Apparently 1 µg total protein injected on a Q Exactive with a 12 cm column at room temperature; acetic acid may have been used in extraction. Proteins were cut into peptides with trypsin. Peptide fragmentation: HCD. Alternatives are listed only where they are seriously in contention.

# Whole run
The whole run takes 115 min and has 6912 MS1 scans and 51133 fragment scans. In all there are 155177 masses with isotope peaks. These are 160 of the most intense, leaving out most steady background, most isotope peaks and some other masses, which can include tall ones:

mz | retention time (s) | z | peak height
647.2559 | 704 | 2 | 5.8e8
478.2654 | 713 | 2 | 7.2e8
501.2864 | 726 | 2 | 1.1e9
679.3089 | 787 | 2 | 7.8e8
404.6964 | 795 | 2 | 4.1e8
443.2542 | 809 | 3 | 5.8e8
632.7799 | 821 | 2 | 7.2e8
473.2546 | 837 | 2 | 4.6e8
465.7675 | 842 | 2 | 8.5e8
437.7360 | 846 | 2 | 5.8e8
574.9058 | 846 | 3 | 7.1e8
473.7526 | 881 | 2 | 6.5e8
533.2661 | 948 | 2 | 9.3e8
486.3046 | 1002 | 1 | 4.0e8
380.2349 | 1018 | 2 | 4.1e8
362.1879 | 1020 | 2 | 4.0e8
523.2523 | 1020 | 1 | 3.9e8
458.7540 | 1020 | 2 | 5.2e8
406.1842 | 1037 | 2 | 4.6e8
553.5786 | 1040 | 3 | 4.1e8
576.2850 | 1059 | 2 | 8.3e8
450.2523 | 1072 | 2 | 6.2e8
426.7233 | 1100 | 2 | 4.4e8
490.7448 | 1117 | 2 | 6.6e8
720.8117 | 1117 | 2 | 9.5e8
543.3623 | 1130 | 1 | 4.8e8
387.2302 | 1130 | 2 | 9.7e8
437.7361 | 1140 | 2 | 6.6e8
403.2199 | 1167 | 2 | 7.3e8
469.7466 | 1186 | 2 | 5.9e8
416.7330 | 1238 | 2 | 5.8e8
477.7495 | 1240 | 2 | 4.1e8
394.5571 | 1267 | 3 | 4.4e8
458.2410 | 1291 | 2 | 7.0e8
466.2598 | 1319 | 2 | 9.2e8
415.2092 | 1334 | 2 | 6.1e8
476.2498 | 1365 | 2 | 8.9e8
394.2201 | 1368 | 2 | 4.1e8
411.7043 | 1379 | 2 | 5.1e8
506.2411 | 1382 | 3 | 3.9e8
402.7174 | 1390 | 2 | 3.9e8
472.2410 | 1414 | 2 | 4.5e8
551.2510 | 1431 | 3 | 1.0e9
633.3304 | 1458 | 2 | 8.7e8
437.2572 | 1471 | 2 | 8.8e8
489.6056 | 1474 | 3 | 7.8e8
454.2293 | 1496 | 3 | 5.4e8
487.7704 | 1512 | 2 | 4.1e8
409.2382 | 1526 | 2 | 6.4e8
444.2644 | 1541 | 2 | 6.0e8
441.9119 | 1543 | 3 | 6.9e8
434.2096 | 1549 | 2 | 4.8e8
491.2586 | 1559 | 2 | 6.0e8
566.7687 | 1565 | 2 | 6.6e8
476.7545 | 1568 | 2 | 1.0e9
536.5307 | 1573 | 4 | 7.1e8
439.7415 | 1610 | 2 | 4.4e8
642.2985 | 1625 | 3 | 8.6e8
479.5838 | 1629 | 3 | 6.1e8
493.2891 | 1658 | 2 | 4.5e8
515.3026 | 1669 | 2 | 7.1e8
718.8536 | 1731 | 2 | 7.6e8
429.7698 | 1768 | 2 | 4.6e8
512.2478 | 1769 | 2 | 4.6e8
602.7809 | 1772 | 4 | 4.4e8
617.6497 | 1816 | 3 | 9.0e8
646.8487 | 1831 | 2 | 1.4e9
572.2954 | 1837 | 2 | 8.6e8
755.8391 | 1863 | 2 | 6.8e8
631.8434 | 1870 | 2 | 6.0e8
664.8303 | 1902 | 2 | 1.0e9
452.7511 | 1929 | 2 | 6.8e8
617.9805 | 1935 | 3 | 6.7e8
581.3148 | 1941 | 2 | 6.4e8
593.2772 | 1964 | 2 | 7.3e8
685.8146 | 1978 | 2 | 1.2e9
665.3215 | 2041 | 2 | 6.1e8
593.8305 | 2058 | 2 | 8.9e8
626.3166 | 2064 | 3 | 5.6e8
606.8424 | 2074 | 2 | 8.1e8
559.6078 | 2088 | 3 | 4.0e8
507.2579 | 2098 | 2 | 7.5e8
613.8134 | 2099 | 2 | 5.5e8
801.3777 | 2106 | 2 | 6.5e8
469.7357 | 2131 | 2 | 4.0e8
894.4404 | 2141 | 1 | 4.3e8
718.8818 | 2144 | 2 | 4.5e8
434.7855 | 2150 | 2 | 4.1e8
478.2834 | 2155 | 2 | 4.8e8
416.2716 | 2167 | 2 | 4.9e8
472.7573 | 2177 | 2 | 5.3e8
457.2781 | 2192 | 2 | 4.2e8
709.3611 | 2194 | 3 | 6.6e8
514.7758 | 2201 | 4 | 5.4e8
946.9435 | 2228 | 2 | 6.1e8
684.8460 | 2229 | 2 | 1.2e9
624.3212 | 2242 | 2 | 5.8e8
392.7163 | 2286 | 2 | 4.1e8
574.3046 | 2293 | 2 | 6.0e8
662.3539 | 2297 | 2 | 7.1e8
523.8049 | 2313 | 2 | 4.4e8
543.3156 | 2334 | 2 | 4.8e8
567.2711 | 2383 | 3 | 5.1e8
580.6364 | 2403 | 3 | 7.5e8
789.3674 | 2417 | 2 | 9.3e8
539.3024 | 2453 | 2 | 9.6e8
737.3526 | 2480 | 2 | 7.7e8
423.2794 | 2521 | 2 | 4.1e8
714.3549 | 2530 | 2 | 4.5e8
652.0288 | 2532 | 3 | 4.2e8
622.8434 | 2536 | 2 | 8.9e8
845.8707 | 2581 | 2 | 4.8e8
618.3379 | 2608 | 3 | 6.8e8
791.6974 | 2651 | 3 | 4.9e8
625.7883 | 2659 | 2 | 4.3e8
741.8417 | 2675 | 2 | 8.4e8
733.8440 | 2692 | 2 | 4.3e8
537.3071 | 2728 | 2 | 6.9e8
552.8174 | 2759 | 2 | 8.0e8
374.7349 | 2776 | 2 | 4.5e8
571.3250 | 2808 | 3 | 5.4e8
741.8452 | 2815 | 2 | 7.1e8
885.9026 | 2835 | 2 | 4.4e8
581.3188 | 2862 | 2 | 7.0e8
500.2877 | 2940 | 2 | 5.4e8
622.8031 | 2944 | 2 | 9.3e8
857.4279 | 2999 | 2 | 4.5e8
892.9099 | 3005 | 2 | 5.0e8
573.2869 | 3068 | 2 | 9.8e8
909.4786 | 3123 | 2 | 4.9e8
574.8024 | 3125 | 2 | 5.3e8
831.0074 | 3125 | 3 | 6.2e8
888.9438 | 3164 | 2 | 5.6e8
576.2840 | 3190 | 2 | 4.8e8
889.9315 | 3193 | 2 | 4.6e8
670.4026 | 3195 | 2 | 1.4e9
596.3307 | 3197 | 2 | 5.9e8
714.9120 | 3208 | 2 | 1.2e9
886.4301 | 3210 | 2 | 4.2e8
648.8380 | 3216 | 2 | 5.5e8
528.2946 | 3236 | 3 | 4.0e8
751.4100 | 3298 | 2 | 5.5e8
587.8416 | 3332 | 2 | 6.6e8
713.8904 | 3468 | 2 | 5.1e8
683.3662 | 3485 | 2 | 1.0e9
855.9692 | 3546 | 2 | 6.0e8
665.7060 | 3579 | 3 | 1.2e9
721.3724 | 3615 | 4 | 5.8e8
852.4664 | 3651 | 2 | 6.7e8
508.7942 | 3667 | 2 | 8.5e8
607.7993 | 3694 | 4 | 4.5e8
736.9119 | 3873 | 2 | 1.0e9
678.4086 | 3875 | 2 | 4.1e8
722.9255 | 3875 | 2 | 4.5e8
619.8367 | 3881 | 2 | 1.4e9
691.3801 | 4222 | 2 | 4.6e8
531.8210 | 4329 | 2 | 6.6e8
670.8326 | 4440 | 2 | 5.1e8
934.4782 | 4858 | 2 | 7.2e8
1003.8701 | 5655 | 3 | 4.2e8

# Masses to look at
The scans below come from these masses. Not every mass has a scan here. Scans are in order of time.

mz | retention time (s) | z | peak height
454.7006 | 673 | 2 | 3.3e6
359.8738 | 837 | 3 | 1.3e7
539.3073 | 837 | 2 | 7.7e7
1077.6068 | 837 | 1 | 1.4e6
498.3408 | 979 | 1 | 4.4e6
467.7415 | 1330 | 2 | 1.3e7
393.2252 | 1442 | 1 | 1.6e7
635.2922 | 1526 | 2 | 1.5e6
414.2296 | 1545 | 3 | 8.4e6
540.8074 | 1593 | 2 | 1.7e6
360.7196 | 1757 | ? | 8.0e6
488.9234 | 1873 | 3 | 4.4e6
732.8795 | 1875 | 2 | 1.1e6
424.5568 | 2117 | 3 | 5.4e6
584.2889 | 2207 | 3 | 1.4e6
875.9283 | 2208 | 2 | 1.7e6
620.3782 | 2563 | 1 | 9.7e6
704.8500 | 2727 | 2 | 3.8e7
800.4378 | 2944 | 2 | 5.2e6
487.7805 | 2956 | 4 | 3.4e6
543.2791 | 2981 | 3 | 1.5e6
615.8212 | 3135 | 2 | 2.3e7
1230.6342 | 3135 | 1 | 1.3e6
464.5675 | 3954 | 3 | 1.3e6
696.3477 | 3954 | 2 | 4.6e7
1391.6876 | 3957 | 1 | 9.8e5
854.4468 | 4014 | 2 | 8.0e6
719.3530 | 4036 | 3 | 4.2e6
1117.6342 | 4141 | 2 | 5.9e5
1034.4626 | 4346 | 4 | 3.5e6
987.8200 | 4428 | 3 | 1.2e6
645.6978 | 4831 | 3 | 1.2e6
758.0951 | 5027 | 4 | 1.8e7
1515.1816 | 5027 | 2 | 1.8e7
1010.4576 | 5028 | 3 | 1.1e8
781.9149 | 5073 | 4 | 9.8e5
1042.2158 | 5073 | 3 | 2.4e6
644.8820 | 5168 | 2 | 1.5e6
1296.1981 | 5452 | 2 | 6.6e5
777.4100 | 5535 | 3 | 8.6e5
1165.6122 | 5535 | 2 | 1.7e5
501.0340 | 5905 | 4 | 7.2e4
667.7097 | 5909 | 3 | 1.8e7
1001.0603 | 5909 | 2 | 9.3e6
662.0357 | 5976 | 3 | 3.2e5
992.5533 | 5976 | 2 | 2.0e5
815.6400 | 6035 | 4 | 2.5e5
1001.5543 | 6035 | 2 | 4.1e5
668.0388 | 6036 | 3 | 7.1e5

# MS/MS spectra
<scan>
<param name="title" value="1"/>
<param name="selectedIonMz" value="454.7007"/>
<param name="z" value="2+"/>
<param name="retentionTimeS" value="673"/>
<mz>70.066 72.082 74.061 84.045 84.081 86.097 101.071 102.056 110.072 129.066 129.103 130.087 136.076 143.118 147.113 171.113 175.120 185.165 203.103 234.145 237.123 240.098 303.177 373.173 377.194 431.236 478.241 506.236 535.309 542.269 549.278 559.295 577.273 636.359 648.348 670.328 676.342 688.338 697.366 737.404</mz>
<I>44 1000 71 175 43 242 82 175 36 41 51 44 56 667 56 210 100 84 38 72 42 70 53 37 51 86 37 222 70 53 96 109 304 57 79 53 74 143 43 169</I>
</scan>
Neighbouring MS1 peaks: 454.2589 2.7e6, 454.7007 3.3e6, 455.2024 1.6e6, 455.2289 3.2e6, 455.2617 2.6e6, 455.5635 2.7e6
Fragment matches: 147.113: y1, 129.103: y1-H2O, 130.087: y1-NH3, 74.061: a1, 237.123: a2, 84.045: immonium E-H2O, 84.081: immonium K-NH3, 102.056: immonium E, 110.072: immonium H, 136.076: immonium Y
Top candidate: TYC[Carbamidomethyl]EHAK (outside chance, 30%)

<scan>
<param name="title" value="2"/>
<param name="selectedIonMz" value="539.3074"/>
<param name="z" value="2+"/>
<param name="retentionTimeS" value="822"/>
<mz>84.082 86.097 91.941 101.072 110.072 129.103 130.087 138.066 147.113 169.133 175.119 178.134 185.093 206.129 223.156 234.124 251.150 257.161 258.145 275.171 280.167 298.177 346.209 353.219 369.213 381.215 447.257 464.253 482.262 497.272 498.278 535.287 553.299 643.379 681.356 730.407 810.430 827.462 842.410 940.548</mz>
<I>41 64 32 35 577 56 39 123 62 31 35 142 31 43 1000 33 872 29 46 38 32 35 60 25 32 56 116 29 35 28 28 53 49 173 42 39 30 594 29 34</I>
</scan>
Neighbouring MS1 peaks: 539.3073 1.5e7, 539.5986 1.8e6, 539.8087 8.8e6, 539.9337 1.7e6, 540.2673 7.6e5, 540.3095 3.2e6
Fragment matches: 147.113: y1, 643.379: y6, 730.407: y7, 827.462: y8, 940.548: y9, 251.150: b2, 129.103: y1-H2O, 130.087: y1-NH3, 810.430: y8-NH3, 223.156: a2, 185.093: int(PS), 280.167: int(LPS-H2O), 298.177: int(LPS), 497.272: int(PQLGT), 84.082: immonium K-NH3, 86.097: immonium L/I, 101.072: immonium Q, 110.072: immonium H
Top candidate: HLPSPQLGTK (secure, 99%)

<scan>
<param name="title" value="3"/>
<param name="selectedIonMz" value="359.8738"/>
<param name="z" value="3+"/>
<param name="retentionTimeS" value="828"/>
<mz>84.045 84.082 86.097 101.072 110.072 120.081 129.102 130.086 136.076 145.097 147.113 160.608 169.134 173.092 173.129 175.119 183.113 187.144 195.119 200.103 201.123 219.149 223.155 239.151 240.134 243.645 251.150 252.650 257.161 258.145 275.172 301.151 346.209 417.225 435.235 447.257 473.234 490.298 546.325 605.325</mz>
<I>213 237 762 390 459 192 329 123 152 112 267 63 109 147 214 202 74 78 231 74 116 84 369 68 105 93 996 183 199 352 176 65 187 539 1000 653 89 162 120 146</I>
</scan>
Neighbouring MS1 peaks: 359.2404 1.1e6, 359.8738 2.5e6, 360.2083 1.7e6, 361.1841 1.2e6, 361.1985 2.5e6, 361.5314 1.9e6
Fragment matches: 147.113: y1, 546.325: y5, 251.150: b2, 435.235: b4, 129.102: y1-H2O, 130.086: y1-NH3, 201.123: y4-NH3++, 417.225: b4-H2O, 223.155: a2, 84.045: immonium Q-NH3, 84.082: immonium K-NH3, 86.097: immonium L/I, 101.072: immonium Q, 110.072: immonium H
Top candidate: HLPSPQLGTK (probable, 90%)

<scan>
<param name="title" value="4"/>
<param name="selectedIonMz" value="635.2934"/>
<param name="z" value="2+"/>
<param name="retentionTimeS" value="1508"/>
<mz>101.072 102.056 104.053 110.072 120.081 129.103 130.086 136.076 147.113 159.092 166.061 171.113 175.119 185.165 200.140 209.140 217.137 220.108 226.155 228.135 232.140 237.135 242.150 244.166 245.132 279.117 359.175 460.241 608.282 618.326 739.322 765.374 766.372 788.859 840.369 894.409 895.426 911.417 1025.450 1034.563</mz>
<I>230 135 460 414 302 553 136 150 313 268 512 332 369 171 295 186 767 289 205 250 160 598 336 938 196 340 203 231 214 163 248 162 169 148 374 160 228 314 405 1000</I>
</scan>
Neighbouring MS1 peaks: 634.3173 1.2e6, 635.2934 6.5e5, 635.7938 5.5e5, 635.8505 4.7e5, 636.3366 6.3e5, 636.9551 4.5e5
Fragment matches: 175.119: y1, 608.282: y5, 739.322: y6, 840.369: y7, 1025.450: y9, 245.132: b2, 359.175: b3, 217.137: a2, 104.053: immonium M
Top candidate: MLNATMC[Carbamidomethyl]ATTR (secure, 99%)

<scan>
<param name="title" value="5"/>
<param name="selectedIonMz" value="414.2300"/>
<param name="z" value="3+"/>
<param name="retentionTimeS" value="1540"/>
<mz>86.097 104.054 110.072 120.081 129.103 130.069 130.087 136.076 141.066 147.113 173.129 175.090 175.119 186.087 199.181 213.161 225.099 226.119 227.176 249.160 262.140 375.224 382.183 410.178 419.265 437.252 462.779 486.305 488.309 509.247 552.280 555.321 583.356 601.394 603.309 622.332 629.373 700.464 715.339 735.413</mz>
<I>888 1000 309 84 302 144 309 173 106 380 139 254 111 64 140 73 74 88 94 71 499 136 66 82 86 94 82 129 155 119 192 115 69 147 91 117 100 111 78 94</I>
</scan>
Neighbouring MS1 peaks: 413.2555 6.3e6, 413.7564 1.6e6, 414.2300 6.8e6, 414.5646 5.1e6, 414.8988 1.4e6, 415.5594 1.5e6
Fragment matches: 147.113: y1, 262.140: y2, 375.224: y3, 488.309: y4, 601.394: y5, 700.464: y6, 419.265: y7++, 462.779: y8++, 555.321: y10++, 129.103: y1-H2O, 130.087: y1-NH3, 175.090: a2, 186.087: int(AN), 199.181: int(IL-CO), 213.161: int(VI), 225.099: int(SH), 227.176: int(IL), 410.178: int(ANSH), 437.252: int(SHVI), 86.097: immonium L/I, 104.054: immonium M, 110.072: immonium H
Top candidate: MANSHVILIDK (secure, 99%)

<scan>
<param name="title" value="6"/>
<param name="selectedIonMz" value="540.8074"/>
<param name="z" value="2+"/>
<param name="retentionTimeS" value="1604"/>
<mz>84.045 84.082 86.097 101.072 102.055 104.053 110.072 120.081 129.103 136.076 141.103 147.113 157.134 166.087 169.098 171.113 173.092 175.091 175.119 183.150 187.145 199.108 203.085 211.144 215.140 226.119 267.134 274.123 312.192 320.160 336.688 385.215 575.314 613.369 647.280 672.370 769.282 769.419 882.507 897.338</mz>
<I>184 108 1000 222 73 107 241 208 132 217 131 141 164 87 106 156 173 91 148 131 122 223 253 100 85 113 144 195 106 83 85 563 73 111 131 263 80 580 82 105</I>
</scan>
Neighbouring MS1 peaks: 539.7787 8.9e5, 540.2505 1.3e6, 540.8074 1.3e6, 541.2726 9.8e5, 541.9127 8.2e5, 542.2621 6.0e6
Fragment matches: 175.119: y1, 575.314: y5, 672.370: y6, 336.688: y6++, 769.419: y7, 385.215: y7++, 882.507: y8, 199.108: b2, 312.192: b3, 171.113: a2, 183.150: int(PL-CO), 211.144: int(PL), 84.045: immonium E-H2O, 86.097: immonium L/I, 102.055: immonium E
Top candidate: TPLPPSEALR (secure, 99%)

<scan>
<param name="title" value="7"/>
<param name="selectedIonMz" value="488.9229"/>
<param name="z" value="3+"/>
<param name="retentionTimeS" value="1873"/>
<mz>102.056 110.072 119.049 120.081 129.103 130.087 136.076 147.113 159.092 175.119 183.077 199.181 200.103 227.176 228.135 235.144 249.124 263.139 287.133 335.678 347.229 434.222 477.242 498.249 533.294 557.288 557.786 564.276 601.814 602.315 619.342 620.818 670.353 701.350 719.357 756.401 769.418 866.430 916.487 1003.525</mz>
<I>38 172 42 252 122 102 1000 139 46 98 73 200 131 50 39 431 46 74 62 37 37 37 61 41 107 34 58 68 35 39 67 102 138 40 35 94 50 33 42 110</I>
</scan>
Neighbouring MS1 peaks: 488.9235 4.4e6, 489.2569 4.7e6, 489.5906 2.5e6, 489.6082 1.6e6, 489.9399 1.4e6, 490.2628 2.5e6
Fragment matches: 147.113: y1, 347.229: y3, 533.294: y5, 670.353: y6, 335.678: y6++, 769.418: y7, 916.487: y8, 1003.525: y9, 601.814: y11++, 263.139: b2, 129.103: y1-H2O, 130.087: y1-NH3, 557.288: y10-H2O++, 557.786: y10-NH3++, 235.144: a2, 200.103: int(AQ), 287.133: int(AQS), 102.056: immonium E, 110.072: immonium H, 120.081: immonium F, 136.076: immonium Y, 602.315: y11++ 13C
Top candidate: YVAQSFVHGESLK (secure, 99%)

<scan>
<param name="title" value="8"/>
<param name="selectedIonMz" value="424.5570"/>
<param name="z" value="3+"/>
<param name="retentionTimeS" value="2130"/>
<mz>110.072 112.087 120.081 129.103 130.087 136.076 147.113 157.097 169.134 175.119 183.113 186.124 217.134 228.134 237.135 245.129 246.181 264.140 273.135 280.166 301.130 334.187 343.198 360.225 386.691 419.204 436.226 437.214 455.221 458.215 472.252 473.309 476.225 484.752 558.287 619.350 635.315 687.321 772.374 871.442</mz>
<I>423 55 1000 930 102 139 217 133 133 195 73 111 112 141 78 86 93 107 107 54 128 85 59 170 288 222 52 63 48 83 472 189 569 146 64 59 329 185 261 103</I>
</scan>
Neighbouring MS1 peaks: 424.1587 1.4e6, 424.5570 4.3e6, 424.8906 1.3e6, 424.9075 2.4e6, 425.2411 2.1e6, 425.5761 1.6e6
Fragment matches: 175.119: y1, 472.252: y4, 635.315: y5, 772.374: y6, 386.691: y6++, 871.442: y7, 436.226: y7++, 558.287: y9++, 157.097: b2, 484.752: b9++, 455.221: y4-NH3, 129.103: a2, 217.134: int(FP-CO), 237.135: int(VH), 245.129: int(FP), 273.135: int(HY-CO), 301.130: int(HY), 334.187: int(PVH), 110.072: immonium H, 112.087: immonium R-NH3, 120.081: immonium F, 136.076: immonium Y
Top candidate: GVFPVHYPAER (secure, 99%)
Probable second peptide in the scan: RFDGPNIINVK (3+, m/z 424.91): 147.113: y1, 246.181: y2, 360.225: y3, 419.204: b3, 473.309: y4, 476.225: b4, 687.321: b6

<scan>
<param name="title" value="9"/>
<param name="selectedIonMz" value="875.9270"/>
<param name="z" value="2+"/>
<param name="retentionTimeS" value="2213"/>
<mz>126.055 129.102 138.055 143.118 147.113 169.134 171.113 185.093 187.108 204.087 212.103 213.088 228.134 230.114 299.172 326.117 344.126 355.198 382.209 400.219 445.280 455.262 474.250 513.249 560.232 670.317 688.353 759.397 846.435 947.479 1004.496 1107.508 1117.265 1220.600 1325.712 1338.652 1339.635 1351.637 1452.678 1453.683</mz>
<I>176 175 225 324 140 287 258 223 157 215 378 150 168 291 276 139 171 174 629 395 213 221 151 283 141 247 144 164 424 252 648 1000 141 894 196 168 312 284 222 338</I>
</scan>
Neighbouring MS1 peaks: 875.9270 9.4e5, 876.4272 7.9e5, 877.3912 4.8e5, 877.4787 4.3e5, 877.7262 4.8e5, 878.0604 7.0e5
Fragment matches: 147.113: y1, 445.280: y4, 688.353: y6, 759.397: y7, 846.435: y8, 947.479: y9, 474.250: y9++, 1004.496: y10, 1107.508: y11, 1220.600: y12, 1351.637: y13, 1452.678: y14, 171.113: b2, 299.172: b3, 400.219: b4, 129.102: y1-H2O, 382.209: b4-H2O, 513.249: b5-H2O, 143.118: a2, 212.103: int(QT-H2O), 228.134: int(VQ), 230.114: int(QT), 1453.683: y14 13C
Top candidate: AVQTMLCGTSANENAIK (secure, 99%)

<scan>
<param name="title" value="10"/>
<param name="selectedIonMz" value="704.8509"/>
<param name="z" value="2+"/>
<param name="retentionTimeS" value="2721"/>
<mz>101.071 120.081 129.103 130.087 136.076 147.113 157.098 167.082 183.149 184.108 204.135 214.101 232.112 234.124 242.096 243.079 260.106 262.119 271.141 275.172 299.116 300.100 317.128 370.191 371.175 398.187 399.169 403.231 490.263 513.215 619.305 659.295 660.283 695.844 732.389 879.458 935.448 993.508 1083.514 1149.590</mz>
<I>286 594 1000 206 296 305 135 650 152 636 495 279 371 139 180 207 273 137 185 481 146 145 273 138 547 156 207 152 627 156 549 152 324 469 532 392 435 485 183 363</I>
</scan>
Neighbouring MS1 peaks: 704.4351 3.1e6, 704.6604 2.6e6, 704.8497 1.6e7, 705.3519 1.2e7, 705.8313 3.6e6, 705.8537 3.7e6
Fragment matches: 147.113: y1, 204.135: y2, 275.172: y3, 403.231: y4, 490.263: y5, 619.305: y6, 732.389: y7, 879.458: y8, 993.508: y9, 1149.590: y11, 260.106: b2, 317.128: b3, 129.103: y1-H2O, 130.087: y1-NH3, 242.096: b2-H2O, 243.079: b2-NH3, 299.116: b3-H2O, 300.100: b3-NH3, 398.187: b4-H2O, 399.169: b4-NH3, 513.215: b5-NH3, 659.295: b6-H2O, 660.283: b6-NH3, 101.071: a1, 232.112: a2, 695.844: precursor-H2O++, 157.098: int(GV), 234.124: int(NF-CO), 262.119: int(NF), 271.141: int(GVN), 120.081: immonium F
Top candidate: QMGVNFLESQAGK (secure, 99%)

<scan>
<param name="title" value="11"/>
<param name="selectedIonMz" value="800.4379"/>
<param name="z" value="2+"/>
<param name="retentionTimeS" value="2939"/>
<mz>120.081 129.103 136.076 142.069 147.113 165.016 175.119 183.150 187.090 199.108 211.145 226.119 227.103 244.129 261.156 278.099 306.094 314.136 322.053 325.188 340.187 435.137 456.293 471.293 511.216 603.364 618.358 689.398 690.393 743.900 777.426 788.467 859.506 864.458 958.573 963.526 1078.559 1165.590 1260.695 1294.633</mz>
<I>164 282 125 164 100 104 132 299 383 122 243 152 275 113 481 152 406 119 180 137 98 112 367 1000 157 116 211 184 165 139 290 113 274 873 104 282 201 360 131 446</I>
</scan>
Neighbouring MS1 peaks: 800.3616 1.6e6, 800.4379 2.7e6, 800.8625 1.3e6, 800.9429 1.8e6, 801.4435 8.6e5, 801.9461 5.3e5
Fragment matches: 147.113: y1, 261.156: y2, 471.293: y4, 618.358: y5, 689.398: y6, 788.467: y7, 859.506: y8, 958.573: y9, 1260.695: y12, 743.900: y14++, 211.145: b2, 340.187: b3, 129.103: y1-H2O, 244.129: y2-NH3, 183.150: a2, 314.136: int(PES), 325.188: int(PIN), 120.081: immonium F
Top candidate: LPESNTVAVAFPINK (probable, 90%)

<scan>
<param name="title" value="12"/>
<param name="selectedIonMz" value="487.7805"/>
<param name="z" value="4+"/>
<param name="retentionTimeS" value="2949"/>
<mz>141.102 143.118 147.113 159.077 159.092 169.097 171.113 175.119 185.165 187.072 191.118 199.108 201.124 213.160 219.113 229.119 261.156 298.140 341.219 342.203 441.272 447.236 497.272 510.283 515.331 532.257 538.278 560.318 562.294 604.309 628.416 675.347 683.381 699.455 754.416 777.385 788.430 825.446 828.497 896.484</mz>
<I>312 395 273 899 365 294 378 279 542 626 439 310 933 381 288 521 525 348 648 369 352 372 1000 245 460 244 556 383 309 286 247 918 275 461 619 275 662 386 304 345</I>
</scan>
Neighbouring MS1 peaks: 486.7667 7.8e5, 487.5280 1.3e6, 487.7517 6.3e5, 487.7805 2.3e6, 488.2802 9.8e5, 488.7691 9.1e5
Fragment matches: 147.113: y1, 754.416: y12++, 229.119: b2, 342.203: b3, 441.272: b4, 201.124: a2
Top candidate: EVLVETLRAEFC[Carbamidomethyl]KILK (outside chance, 25%)

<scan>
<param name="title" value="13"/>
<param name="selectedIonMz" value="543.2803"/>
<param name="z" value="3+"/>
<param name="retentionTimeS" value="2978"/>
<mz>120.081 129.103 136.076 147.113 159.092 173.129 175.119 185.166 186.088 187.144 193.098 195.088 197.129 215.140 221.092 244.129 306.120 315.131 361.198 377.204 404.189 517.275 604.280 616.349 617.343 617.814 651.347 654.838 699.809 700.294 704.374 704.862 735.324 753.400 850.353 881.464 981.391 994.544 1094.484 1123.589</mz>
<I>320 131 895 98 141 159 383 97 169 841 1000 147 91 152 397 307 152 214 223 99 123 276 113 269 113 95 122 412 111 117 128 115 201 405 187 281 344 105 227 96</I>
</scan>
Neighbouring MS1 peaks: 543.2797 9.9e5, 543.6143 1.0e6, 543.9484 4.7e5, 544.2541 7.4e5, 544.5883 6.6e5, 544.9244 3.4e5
Fragment matches: 175.119: y1, 404.189: y3, 517.275: y4, 616.349: y5, 753.400: y6, 377.204: y6++, 881.464: y7, 994.544: y8, 1123.589: y9, 654.838: y11++, 704.374: y12++, 221.092: b2, 617.814: y10-NH3++, 193.098: a2, 186.088: int(GQ), 315.131: int(GQE), 136.076: immonium Y
Top candidate: GYVGQELQHVLNDR (secure, 99%)

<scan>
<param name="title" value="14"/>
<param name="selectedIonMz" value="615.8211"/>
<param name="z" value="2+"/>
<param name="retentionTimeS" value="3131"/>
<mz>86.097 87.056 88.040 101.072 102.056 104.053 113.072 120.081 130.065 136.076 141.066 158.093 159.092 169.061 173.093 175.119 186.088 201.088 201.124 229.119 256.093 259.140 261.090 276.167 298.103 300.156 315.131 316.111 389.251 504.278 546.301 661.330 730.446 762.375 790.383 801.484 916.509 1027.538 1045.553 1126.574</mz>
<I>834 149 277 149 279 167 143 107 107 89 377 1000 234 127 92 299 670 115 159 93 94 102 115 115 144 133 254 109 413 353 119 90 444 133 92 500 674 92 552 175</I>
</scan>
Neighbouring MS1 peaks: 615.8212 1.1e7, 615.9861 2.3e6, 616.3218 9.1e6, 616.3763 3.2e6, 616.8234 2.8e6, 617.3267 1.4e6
Fragment matches: 175.119: y1, 276.167: y2, 389.251: y3, 504.278: y4, 730.446: y6, 801.484: y7, 916.509: y8, 1045.553: y9, 186.088: b2, 315.131: b3, 259.140: y2-NH3, 1027.538: y9-H2O, 169.061: b2-NH3, 298.103: b3-NH3, 87.056: a1, 158.093: a2, 173.093: int(AE-CO), 201.088: int(AE), 201.124: int(LD-CO), 229.119: int(LD), 300.156: int(DAL), 86.097: immonium L/I, 88.040: immonium D, 102.056: immonium E
Top candidate: NAEDALLDITR (secure, 99%)

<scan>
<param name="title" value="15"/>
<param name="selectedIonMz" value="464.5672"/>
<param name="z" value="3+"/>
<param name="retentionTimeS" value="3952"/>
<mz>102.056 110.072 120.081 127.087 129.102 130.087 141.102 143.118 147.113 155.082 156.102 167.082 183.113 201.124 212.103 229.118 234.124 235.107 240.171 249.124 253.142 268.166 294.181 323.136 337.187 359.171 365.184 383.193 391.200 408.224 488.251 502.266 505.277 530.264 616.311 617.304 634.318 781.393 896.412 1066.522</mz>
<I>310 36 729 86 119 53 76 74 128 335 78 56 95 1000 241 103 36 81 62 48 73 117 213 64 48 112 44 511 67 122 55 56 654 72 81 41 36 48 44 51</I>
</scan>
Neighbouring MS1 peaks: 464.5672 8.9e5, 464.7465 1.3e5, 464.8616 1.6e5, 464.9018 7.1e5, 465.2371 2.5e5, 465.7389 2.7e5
Fragment matches: 147.113: y1, 294.181: y2, 408.224: y3, 505.277: y4, 253.142: y4++, 634.318: y5, 781.393: y6, 391.200: y6++, 896.412: y7, 1066.522: y9, 229.118: b2, 383.193: b4, 129.102: y1-H2O, 130.087: y1-NH3, 488.251: y4-NH3, 616.311: y5-H2O, 365.184: b4-H2O, 201.124: a2, 127.087: int(PG-CO), 155.082: int(PG), 212.103: int(PN), 268.166: int(LPG), 359.171: int(PNF), 530.264: int(PGLDF), 102.056: immonium E, 120.081: immonium F
Top candidate: DLPGLDFEPNFK (secure, 99%)

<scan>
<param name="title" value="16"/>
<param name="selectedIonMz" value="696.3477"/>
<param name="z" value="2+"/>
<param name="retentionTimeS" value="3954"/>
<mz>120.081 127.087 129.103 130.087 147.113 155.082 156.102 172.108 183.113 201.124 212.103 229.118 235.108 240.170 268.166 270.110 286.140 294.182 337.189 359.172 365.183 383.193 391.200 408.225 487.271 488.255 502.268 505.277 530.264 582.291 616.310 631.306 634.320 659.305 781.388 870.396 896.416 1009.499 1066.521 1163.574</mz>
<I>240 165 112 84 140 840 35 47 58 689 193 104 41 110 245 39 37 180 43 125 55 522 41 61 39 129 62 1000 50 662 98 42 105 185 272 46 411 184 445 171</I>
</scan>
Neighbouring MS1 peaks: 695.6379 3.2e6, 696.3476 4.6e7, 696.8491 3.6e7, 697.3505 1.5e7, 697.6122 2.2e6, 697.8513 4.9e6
Same neutral mass as scan 15, in a different charge state and at about the same time. The peaks in common include scan 15's y2, y3, y4, y5, y6, y6++, y7 and y9.
Fragment matches: 147.113: y1, 294.182: y2, 408.225: y3, 505.277: y4, 634.320: y5, 781.388: y6, 391.200: y6++, 896.416: y7, 1009.499: y8, 1066.521: y9, 1163.574: y10, 582.291: y10++, 229.118: b2, 383.193: b4, 129.103: y1-H2O, 130.087: y1-NH3, 488.255: y4-NH3, 616.310: y5-H2O, 365.183: b4-H2O, 201.124: a2, 127.087: int(PG-CO), 155.082: int(PG), 212.103: int(PN), 268.166: int(LPG), 286.140: int(GLD), 359.172: int(PNF), 530.264: int(PGLDF), 659.305: int(PGLDFE), 120.081: immonium F
Top candidate: DLPGLDFEPNFK (secure, 99%)

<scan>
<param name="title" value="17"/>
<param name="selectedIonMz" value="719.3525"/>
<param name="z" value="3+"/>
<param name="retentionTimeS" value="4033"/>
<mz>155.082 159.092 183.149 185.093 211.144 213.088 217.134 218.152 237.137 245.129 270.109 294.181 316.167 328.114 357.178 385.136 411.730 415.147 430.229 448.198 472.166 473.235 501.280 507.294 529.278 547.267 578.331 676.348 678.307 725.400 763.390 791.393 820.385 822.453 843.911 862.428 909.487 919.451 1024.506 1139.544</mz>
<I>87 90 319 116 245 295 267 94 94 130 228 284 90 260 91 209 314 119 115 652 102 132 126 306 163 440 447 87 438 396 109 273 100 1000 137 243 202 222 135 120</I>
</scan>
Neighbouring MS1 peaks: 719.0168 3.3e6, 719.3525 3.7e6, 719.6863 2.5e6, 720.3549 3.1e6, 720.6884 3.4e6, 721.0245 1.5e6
Fragment matches: 294.181: y2, 507.294: y5, 578.331: y6, 725.400: y7, 822.453: y8, 411.730: y8++, 909.487: y9, 1024.506: y10, 1139.544: y11, 448.198: b3, 547.267: b4, 678.307: b5, 791.393: b6, 862.428: b7, 919.451: b8, 155.082: int(GP), 185.093: int(SP), 213.088: int(PD), 217.134: int(PF-CO), 237.137: int(HV), 245.129: int(PF), 270.109: int(GPD), 316.167: int(MIA), 328.114: int(PDD), 385.136: int(GPDD), 415.147: int(PDDS), 529.278: int(PFAGGV)
Top candidate: YFHVMIAGPDDSPFAGGVFK at M+1 (secure, 99%)

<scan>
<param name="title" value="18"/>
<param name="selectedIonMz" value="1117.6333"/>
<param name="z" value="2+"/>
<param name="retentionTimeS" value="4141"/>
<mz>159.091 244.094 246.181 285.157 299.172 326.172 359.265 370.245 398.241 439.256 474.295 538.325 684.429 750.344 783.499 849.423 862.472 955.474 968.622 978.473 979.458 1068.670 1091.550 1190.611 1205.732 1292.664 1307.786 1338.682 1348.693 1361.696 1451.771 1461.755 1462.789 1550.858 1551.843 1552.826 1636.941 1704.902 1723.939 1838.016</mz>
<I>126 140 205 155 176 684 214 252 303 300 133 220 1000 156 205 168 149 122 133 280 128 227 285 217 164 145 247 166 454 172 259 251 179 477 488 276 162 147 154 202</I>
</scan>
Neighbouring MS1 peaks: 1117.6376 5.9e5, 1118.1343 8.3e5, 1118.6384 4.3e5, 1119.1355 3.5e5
Fragment matches: 246.181: y2, 359.265: y3, 474.295: y4, 684.429: y6, 783.499: y7, 1068.670: y10, 1205.732: y11, 1636.941: y15, 1723.939: y16, 862.472: y16++, 299.172: b4, 398.241: b5, 1338.682: b14, 1451.771: b15, 1550.858: b16, 370.245: a5, 326.172: int(PLD), 439.256: int(PLDL), 538.325: int(PLDLV)
Top candidate: ALGGVLSC[Carbamidomethyl]GITHTAIVPLDLVK (secure, 99%)

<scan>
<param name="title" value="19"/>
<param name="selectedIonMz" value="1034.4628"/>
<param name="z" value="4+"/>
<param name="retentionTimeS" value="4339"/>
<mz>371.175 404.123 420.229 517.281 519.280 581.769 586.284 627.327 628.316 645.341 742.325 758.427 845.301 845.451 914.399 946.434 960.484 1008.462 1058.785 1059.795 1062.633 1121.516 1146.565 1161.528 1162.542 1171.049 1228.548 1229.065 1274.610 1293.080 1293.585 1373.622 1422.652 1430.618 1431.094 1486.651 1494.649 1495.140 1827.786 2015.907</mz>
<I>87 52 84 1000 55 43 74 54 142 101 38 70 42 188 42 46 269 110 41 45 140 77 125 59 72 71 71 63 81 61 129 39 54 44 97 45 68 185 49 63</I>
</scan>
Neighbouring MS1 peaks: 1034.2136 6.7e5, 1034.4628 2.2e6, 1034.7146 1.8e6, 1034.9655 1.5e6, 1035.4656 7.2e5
Fragment matches: 420.229: y3, 517.281: y4, 645.341: y5, 758.427: y6, 845.451: y7, 960.484: y8, 1146.565: y9, 586.284: b5, 946.434: b8, 1161.528: b10, 1274.610: b11, 2015.907: b17, 1008.462: b17++, 1121.516: b19++, 1171.049: b20++, 1228.548: b21++, 1293.080: b22++, 1430.618: b24++, 1494.649: b25++, 1058.785: b26+++, 628.316: y5-NH3, 1162.542: b20-NH3++, 371.175: int(PC[Carbamidomethyl]I), 404.123: int(C[Carbamidomethyl]DQ), 1293.585: b22++ 13C, 1495.140: b25++ 13C
Top candidate: KDDNISC[Carbamidomethyl]LNTLFNDVHEPEVDEC[Carbamidomethyl]DQWDSLQPC[Carbamidomethyl]IK at M+1 (probable, 85%); alternatively KDDNISC[Carbamidomethyl]LNTLFNDVHEPEVDEC[Carbamidomethyl]DQ[Deamidated]WDSLQPC[Carbamidomethyl]IK (outside chance, 10%)
The 1 Da shift has two readings: isotope or deamidation.

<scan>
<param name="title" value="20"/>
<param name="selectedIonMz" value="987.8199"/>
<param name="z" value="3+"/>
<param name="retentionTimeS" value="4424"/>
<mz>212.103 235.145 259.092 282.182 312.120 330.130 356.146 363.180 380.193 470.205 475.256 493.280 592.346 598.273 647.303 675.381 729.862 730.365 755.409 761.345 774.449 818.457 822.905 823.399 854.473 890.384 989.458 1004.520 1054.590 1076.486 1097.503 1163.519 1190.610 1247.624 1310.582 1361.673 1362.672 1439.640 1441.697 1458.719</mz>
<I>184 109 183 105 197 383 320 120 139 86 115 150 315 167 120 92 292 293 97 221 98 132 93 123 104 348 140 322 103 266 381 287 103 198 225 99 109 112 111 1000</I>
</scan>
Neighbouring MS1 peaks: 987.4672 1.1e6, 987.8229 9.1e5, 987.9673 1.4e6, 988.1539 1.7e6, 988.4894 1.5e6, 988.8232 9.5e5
Fragment matches: 475.256: y4, 647.303: y6, 761.345: y7, 890.384: y8, 989.458: y9, 1076.486: y10, 1163.519: y11, 1310.582: y12, 1439.640: y13, 755.409: b7, 854.473: b8, 1054.590: b10, 235.145: a2, 282.182: int(PAL), 356.146: int(PEE), 380.193: int(PNPA), 493.280: int(PNPAL), 592.346: int(PNPALV), 598.273: int(PEELE)
Top candidate: YVPNPALVSLPEELEFSSVENGDQEAK (probable, 90%)

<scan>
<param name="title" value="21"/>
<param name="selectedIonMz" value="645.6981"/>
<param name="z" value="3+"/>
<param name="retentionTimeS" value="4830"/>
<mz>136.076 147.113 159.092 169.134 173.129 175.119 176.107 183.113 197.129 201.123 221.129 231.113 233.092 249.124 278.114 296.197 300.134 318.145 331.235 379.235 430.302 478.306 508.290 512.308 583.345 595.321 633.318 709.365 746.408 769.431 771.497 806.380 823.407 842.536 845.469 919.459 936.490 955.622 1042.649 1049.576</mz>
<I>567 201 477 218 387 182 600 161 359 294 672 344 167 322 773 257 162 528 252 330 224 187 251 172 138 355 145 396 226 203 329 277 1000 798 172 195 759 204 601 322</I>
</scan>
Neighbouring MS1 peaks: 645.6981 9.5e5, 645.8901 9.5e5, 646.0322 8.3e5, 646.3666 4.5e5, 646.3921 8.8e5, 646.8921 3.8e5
Fragment matches: 175.119: y1, 508.290: y4, 595.321: y5, 709.365: y6, 823.407: y7, 936.490: y8, 1049.576: y9, 278.114: b2, 806.380: y7-NH3, 919.459: y8-NH3, 769.431: b7-H2O, 296.197: int(PVV), 136.076: immonium Y
Top candidate: YNLPVVTVIINNSGIYR (secure, 99%)

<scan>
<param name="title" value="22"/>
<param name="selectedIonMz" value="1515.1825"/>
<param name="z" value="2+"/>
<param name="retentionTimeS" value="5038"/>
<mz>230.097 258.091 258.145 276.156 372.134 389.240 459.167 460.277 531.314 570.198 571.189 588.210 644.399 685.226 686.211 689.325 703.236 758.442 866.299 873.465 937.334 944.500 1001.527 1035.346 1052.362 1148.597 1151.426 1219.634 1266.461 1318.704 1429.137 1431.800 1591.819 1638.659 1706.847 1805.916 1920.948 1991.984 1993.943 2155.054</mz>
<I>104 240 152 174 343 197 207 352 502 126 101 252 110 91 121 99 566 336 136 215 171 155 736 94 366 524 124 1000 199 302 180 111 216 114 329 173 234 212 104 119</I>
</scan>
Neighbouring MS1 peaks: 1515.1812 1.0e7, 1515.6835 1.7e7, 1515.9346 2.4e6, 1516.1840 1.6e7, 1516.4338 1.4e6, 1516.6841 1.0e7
Fragment matches: 276.156: y2, 389.240: y3, 460.277: y4, 531.314: y5, 644.399: y6, 758.442: y7, 873.465: y8, 944.500: y9, 1001.527: y10, 1148.597: y11, 1219.634: y12, 1318.704: y13, 1591.819: y15, 1706.847: y16, 1805.916: y17, 1920.948: y18, 1991.984: y19, 2155.054: y20, 1429.137: y26++, 258.145: y2-H2O, 230.097: int(PC[Carbamidomethyl]-CO), 258.091: int(PC[Carbamidomethyl]), 372.134: int(PC[Carbamidomethyl]N), 459.167: int(PC[Carbamidomethyl]NS), 588.210: int(PC[Carbamidomethyl]NSE), 703.236: int(PC[Carbamidomethyl]NSED)
Top candidate: TAPC[Carbamidomethyl]NSEDYADVDC[Carbamidomethyl]LVAFGADNIAAIEK (secure, 99%)

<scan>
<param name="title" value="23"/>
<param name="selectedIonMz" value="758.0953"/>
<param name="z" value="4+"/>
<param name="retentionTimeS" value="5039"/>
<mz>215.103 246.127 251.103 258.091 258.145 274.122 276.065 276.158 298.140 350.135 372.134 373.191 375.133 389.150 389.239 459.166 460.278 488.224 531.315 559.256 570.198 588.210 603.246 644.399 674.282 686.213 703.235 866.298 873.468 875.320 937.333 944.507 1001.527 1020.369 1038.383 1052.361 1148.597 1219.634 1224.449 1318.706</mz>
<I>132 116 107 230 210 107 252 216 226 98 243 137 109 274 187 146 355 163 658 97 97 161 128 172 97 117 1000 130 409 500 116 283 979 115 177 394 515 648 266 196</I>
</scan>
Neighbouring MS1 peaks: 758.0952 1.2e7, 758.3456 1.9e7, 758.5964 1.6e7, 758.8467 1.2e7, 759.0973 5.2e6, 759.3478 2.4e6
Same neutral mass as scan 22, in a different charge state and at about the same time. Recurring here: that scan's y5, y6, y8, y9, y10, y11, y12 and y13.
Fragment matches: 276.158: y2, 389.239: y3, 460.278: y4, 531.315: y5, 644.399: y6, 873.468: y8, 944.507: y9, 1001.527: y10, 1148.597: y11, 1219.634: y12, 1318.706: y13, 875.320: b8, 1038.383: b9, 1224.449: b11, 258.145: y2-H2O, 1020.369: b9-H2O, 215.103: int(DV), 246.127: int(C[Carbamidomethyl]L-CO), 258.091: int(PC[Carbamidomethyl]), 274.122: int(C[Carbamidomethyl]L), 276.065: int(DC[Carbamidomethyl]), 350.135: int(DYA), 372.134: int(PC[Carbamidomethyl]N), 373.191: int(C[Carbamidomethyl]LV), 375.133: int(VDC[Carbamidomethyl]), 389.150: int(DC[Carbamidomethyl]L), 459.166: int(PC[Carbamidomethyl]NS), 588.210: int(PC[Carbamidomethyl]NSE), 703.235: int(PC[Carbamidomethyl]NSED)
Top candidate: TAPC[Carbamidomethyl]NSEDYADVDC[Carbamidomethyl]LVAFGADNIAAIEK (secure, 99%)

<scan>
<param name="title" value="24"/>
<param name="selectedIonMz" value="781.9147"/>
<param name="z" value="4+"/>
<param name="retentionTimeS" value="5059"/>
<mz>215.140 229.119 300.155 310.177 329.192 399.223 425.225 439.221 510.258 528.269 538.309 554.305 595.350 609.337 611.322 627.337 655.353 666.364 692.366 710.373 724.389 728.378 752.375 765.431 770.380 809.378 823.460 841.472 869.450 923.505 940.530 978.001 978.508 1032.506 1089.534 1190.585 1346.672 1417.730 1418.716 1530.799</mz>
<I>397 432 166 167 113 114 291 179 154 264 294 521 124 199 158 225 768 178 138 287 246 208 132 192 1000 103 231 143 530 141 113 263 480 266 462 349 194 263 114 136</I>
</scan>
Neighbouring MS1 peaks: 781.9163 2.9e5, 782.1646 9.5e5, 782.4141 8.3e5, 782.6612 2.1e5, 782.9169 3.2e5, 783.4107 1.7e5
Fragment matches: 329.192: y3, 554.305: y5, 655.353: y6, 770.380: y7, 869.450: y8, 1032.506: y9, 1089.534: y10, 1190.585: y11, 1346.672: y13, 1417.730: y14, 1530.799: y15, 978.001: y19++, 229.119: b2, 528.269: b5, 627.337: b6, 728.378: b7, 841.472: b8, 940.530: b9, 752.375: y7-H2O, 310.177: b3-H2O, 439.221: b4-H2O, 510.258: b5-H2O, 710.373: b7-H2O, 823.460: b8-H2O, 215.140: int(TI), 300.155: int(VEA), 399.223: int(VVEA), 425.225: int(PPMV), 538.309: int(PPMVI), 978.508: y19++ 13C
Top candidate: EVVEAVTIVETPPMVIAGVTGYVDTPQGPR (secure, 99%)

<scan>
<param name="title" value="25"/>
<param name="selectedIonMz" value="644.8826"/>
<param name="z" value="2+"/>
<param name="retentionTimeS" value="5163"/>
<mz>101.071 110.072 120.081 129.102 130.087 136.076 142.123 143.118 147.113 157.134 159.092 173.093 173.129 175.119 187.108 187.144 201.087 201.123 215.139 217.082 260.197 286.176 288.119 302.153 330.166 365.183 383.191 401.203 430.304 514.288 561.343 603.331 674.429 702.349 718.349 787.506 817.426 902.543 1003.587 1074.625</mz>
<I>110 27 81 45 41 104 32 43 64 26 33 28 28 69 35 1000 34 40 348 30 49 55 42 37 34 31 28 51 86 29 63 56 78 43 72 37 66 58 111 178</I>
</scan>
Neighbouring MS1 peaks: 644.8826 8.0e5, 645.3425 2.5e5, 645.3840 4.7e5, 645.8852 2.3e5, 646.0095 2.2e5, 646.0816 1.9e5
Fragment matches: 147.113: y1, 260.197: y2, 430.304: y4, 561.343: y5, 674.429: y6, 787.506: y7, 902.543: y8, 1003.587: y9, 1074.625: y10, 215.139: b2, 286.176: b3, 129.102: y1-H2O, 130.087: y1-NH3, 187.144: a2, 173.093: int(AT), 217.082: int(TD), 288.119: int(ATD), 302.153: int(LMG), 330.166: int(TDI)
Top candidate: TLATDILMGLIK (secure, 99%)
Probable second peptide in the scan: EAISIGYLGNVVDLWER (3+, m/z 645.34): 175.119: y1, 201.087: b2, 401.203: b4, 514.288: b5, 718.349: y5, 817.426: y6

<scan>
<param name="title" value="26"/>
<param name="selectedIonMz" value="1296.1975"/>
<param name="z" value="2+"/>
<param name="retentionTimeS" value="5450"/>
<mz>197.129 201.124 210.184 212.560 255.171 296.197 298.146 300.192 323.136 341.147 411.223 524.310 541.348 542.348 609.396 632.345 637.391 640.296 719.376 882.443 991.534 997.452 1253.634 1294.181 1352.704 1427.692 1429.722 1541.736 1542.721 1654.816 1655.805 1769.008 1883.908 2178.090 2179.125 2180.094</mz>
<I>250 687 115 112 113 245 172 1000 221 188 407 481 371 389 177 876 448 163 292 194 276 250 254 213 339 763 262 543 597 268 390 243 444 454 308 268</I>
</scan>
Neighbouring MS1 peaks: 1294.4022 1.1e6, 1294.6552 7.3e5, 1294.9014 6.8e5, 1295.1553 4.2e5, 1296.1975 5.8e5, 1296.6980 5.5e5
Fragment matches: 632.345: y6, 719.376: y7, 882.443: y8, 1427.692: y13, 1541.736: y14, 1654.816: y15, 2178.090: y20, 201.124: b2, 300.192: b3, 609.396: b6, 197.129: int(PV), 296.197: int(PVV), 411.223: int(PVVD), 524.310: int(PVVDL), 637.391: int(PVVDLI)
Top candidate: SIVLPVVDLINPVSFDYSPSMVAK at M+1 (uncertain, 45%); alternatively SIVLPVVDLIN[Deamidated]PVSFDYSPSMVAK (uncertain, 45%)
The 1 Da shift has two readings: isotope or deamidation.

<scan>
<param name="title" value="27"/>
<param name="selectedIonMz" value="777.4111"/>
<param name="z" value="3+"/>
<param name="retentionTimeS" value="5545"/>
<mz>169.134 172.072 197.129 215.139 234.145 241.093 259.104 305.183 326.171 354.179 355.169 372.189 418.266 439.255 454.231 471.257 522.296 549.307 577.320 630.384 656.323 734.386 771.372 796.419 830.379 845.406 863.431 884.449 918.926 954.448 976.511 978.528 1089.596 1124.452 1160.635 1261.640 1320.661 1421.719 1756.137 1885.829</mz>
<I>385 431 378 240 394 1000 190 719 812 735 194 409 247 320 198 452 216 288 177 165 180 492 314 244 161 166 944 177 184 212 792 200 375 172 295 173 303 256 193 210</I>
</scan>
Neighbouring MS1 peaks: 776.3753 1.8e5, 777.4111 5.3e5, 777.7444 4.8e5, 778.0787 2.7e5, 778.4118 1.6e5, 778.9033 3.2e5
Fragment matches: 234.145: y2, 305.183: y3, 418.266: y4, 549.307: y5, 734.386: y7, 863.431: y8, 976.511: y9, 1089.596: y10, 1160.635: y11, 1320.661: y12, 1421.719: y13, 172.072: b2, 259.104: b3, 372.189: b4, 471.257: b5, 796.419: b8, 241.093: b3-H2O, 354.179: b4-H2O, 454.231: b5-NH3, 169.134: int(VP-CO), 197.129: int(VP), 215.139: int(IT), 326.171: int(PVE), 439.255: int(PVEI)
Top candidate: NGSIVPVEITC[Carbamidomethyl]ALLENAMIASK (secure, 99%)

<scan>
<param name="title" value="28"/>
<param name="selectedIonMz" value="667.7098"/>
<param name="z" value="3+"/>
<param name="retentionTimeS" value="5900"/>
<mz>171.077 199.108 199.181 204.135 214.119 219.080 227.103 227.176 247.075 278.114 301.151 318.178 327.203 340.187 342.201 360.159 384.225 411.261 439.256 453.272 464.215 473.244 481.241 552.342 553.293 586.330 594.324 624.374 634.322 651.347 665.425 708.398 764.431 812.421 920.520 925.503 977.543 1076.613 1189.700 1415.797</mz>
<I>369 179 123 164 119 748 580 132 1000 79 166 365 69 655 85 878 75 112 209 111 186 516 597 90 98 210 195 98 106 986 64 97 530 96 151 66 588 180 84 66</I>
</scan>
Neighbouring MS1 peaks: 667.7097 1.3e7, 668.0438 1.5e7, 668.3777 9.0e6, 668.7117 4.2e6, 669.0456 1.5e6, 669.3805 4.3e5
Fragment matches: 204.135: y2, 318.178: y3, 481.241: y4, 594.324: y5, 651.347: y6, 764.431: y7, 920.520: y9, 977.543: y10, 1076.613: y11, 1189.700: y12, 1415.797: y14, 708.398: y14++, 247.075: b2, 360.159: b3, 473.244: b4, 586.330: b5, 812.421: b7, 925.503: b8, 301.151: y3-NH3, 464.215: y4-NH3, 634.322: y6-NH3, 219.080: a2, 199.108: int(PE-CO), 199.181: int(II-CO), 214.119: int(VGG), 227.103: int(PE), 227.176: int(II), 278.114: int(YN), 327.203: int(LVGG), 340.187: int(LPE), 342.201: int(ELV), 439.256: int(PELV), 453.272: int(ILPE)
Top candidate: DMIILPELVGGVIGIYNGK (secure, 99%)

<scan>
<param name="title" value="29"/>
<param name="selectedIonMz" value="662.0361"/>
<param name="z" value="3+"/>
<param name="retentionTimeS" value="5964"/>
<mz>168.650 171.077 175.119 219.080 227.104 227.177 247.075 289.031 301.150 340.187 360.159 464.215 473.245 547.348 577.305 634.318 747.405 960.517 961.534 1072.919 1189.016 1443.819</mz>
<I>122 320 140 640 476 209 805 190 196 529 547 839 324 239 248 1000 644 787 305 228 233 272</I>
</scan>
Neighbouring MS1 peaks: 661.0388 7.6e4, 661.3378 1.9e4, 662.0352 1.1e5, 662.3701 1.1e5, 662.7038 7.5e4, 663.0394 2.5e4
Against scan 28, this peptide measures about 17.02 Da lighter. Shared peaks include that scan's b2, b3 and b4. Shifted by that mass: scan 28's y3 to 301.150, y4 to 464.215, y5 to 577.305, y6 to 634.318, y7 to 747.405.
Fragment matches: 301.150: y3, 464.215: y4, 577.305: y5, 634.318: y6, 747.405: y7, 960.517: y10, 247.075: b2, 360.159: b3, 473.245: b4, 219.080: a2, 227.104: int(PE), 227.177: int(II), 340.187: int(LPE)
Top candidate: DMIILPELVGGVIGIYN[Ammonia-loss]GK (favoured, 75%)

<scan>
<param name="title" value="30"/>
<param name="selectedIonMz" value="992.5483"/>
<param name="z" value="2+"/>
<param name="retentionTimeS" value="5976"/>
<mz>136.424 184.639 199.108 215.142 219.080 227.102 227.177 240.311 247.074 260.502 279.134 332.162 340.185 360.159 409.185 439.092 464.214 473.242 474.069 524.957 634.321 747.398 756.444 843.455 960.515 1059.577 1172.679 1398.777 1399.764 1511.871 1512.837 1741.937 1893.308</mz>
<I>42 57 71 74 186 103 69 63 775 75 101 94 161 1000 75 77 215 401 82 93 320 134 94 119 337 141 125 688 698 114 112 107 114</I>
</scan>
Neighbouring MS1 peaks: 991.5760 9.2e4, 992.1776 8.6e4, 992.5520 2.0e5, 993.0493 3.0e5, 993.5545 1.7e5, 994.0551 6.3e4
Compared with scan 28, this peptide measures about 17.03 Da lighter. The peaks in common include that scan's b2, b3 and b4. Shifted by that mass: that scan's y4 to 464.214, y6 to 634.321, y7 to 747.398, y10 to 960.515, y11 to 1059.577.
Fragment matches: 464.214: y4, 634.321: y6, 747.398: y7, 960.515: y10, 1059.577: y11, 1172.679: y12, 1398.777: y14, 1511.871: y15, 247.074: b2, 360.159: b3, 473.242: b4, 219.080: a2, 332.162: a3, 199.108: int(PE-CO), 227.102: int(PE), 227.177: int(II), 340.185: int(LPE)
Top candidate: DMIILPELVGGVIGIYN[Ammonia-loss]GK (favoured, 70%)

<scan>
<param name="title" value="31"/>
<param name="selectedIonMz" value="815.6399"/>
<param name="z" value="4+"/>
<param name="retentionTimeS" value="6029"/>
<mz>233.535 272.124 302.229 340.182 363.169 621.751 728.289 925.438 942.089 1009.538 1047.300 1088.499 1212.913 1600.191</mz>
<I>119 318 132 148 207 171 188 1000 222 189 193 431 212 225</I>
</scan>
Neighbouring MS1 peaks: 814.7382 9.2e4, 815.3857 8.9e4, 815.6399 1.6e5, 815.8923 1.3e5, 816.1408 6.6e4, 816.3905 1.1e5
Fragment matches: 925.438: y8, 1088.499: y9, 272.124: b3, 363.169: int(TNF)
Top candidate: DGVASLNEGTLESLTNFFQFYGSNSELYR at M+1 (uncertain, 55%)

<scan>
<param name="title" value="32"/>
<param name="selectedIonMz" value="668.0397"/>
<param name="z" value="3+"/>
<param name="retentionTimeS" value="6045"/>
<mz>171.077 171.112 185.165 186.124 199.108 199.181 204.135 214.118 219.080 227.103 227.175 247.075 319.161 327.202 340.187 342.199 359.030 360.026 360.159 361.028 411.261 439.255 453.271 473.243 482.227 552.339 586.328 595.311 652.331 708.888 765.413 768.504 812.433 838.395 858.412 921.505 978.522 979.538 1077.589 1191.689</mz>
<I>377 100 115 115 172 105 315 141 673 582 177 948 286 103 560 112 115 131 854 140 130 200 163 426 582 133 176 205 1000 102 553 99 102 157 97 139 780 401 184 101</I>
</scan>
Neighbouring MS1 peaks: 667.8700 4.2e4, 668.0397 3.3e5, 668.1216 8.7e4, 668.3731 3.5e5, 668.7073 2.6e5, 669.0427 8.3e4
Relative to scan 28, this peptide measures about 0.99 Da heavier. Shared peaks include scan 28's b2, b3, b4, b5 and y2. Moved by the same mass: scan 28's y3 to 319.161, y4 to 482.227, y5 to 595.311, y6 to 652.331, y7 to 765.413.
Fragment matches: 204.135: y2, 319.161: y3, 482.227: y4, 595.311: y5, 652.331: y6, 765.413: y7, 921.505: y9, 978.522: y10, 1077.589: y11, 708.888: y14++, 247.075: b2, 360.159: b3, 473.243: b4, 586.328: b5, 186.124: y2-H2O, 219.080: a2, 171.112: int(IG), 199.108: int(PE-CO), 199.181: int(II-CO), 214.118: int(VGG), 227.103: int(PE), 227.175: int(II), 327.202: int(LVGG), 340.187: int(LPE), 439.255: int(PELV), 453.271: int(ILPE)
Top candidate: DMIILPELVGGVIGIYN[Deamidated]GK (secure, 99%)

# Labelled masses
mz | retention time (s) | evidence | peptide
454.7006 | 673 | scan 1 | TYC[Carbamidomethyl]EHAK (only a guess)
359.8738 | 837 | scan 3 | HLPSPQLGTK
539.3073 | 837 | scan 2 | HLPSPQLGTK
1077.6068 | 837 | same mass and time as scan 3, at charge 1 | HLPSPQLGTK
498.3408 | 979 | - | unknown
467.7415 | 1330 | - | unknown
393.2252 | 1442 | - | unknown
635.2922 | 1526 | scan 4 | MLNATMC[Carbamidomethyl]ATTR
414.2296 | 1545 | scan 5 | MANSHVILIDK
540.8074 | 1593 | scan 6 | TPLPPSEALR
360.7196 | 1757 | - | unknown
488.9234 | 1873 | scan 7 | YVAQSFVHGESLK
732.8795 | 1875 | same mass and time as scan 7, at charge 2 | YVAQSFVHGESLK
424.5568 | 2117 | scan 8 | GVFPVHYPAER
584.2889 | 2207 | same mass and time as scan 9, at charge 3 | AVQTMLCGTSANENAIK
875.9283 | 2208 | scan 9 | AVQTMLCGTSANENAIK
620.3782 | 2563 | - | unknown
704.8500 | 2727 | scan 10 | QMGVNFLESQAGK
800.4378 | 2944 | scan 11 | LPESNTVAVAFPINK
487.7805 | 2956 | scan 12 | EVLVETLRAEFC[Carbamidomethyl]KILK (only a guess)
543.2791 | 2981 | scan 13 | GYVGQELQHVLNDR
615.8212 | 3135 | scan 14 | NAEDALLDITR
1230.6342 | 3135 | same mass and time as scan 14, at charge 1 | NAEDALLDITR
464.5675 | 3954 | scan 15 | DLPGLDFEPNFK
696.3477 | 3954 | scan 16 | DLPGLDFEPNFK
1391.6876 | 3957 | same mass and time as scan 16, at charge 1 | DLPGLDFEPNFK
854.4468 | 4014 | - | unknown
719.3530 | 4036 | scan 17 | YFHVMIAGPDDSPFAGGVFK at M+1
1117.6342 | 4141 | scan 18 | ALGGVLSC[Carbamidomethyl]GITHTAIVPLDLVK
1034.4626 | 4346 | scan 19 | KDDNISC[Carbamidomethyl]LNTLFNDVHEPEVDEC[Carbamidomethyl]DQWDSLQPC[Carbamidomethyl]IK at M+1
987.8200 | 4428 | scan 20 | YVPNPALVSLPEELEFSSVENGDQEAK
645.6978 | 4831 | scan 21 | YNLPVVTVIINNSGIYR
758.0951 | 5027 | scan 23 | TAPC[Carbamidomethyl]NSEDYADVDC[Carbamidomethyl]LVAFGADNIAAIEK
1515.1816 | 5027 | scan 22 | TAPC[Carbamidomethyl]NSEDYADVDC[Carbamidomethyl]LVAFGADNIAAIEK
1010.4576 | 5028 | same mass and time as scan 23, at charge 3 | TAPC[Carbamidomethyl]NSEDYADVDC[Carbamidomethyl]LVAFGADNIAAIEK
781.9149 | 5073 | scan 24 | EVVEAVTIVETPPMVIAGVTGYVDTPQGPR
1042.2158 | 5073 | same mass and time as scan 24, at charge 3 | EVVEAVTIVETPPMVIAGVTGYVDTPQGPR
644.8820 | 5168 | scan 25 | TLATDILMGLIK
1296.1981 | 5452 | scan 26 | SIVLPVVDLINPVSFDYSPSMVAK at M+1 (uncertain)
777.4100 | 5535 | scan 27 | NGSIVPVEITC[Carbamidomethyl]ALLENAMIASK
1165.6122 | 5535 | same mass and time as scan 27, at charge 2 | NGSIVPVEITC[Carbamidomethyl]ALLENAMIASK
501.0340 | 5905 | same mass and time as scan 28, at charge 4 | DMIILPELVGGVIGIYNGK
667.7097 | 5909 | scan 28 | DMIILPELVGGVIGIYNGK
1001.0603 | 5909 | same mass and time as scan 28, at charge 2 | DMIILPELVGGVIGIYNGK
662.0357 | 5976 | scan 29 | DMIILPELVGGVIGIYN[Ammonia-loss]GK (uncertain)
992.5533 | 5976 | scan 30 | DMIILPELVGGVIGIYN[Ammonia-loss]GK (uncertain)
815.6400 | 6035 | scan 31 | DGVASLNEGTLESLTNFFQFYGSNSELYR at M+1 (uncertain)
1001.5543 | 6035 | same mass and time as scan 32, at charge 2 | DMIILPELVGGVIGIYN[Deamidated]GK
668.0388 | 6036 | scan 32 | DMIILPELVGGVIGIYN[Deamidated]GK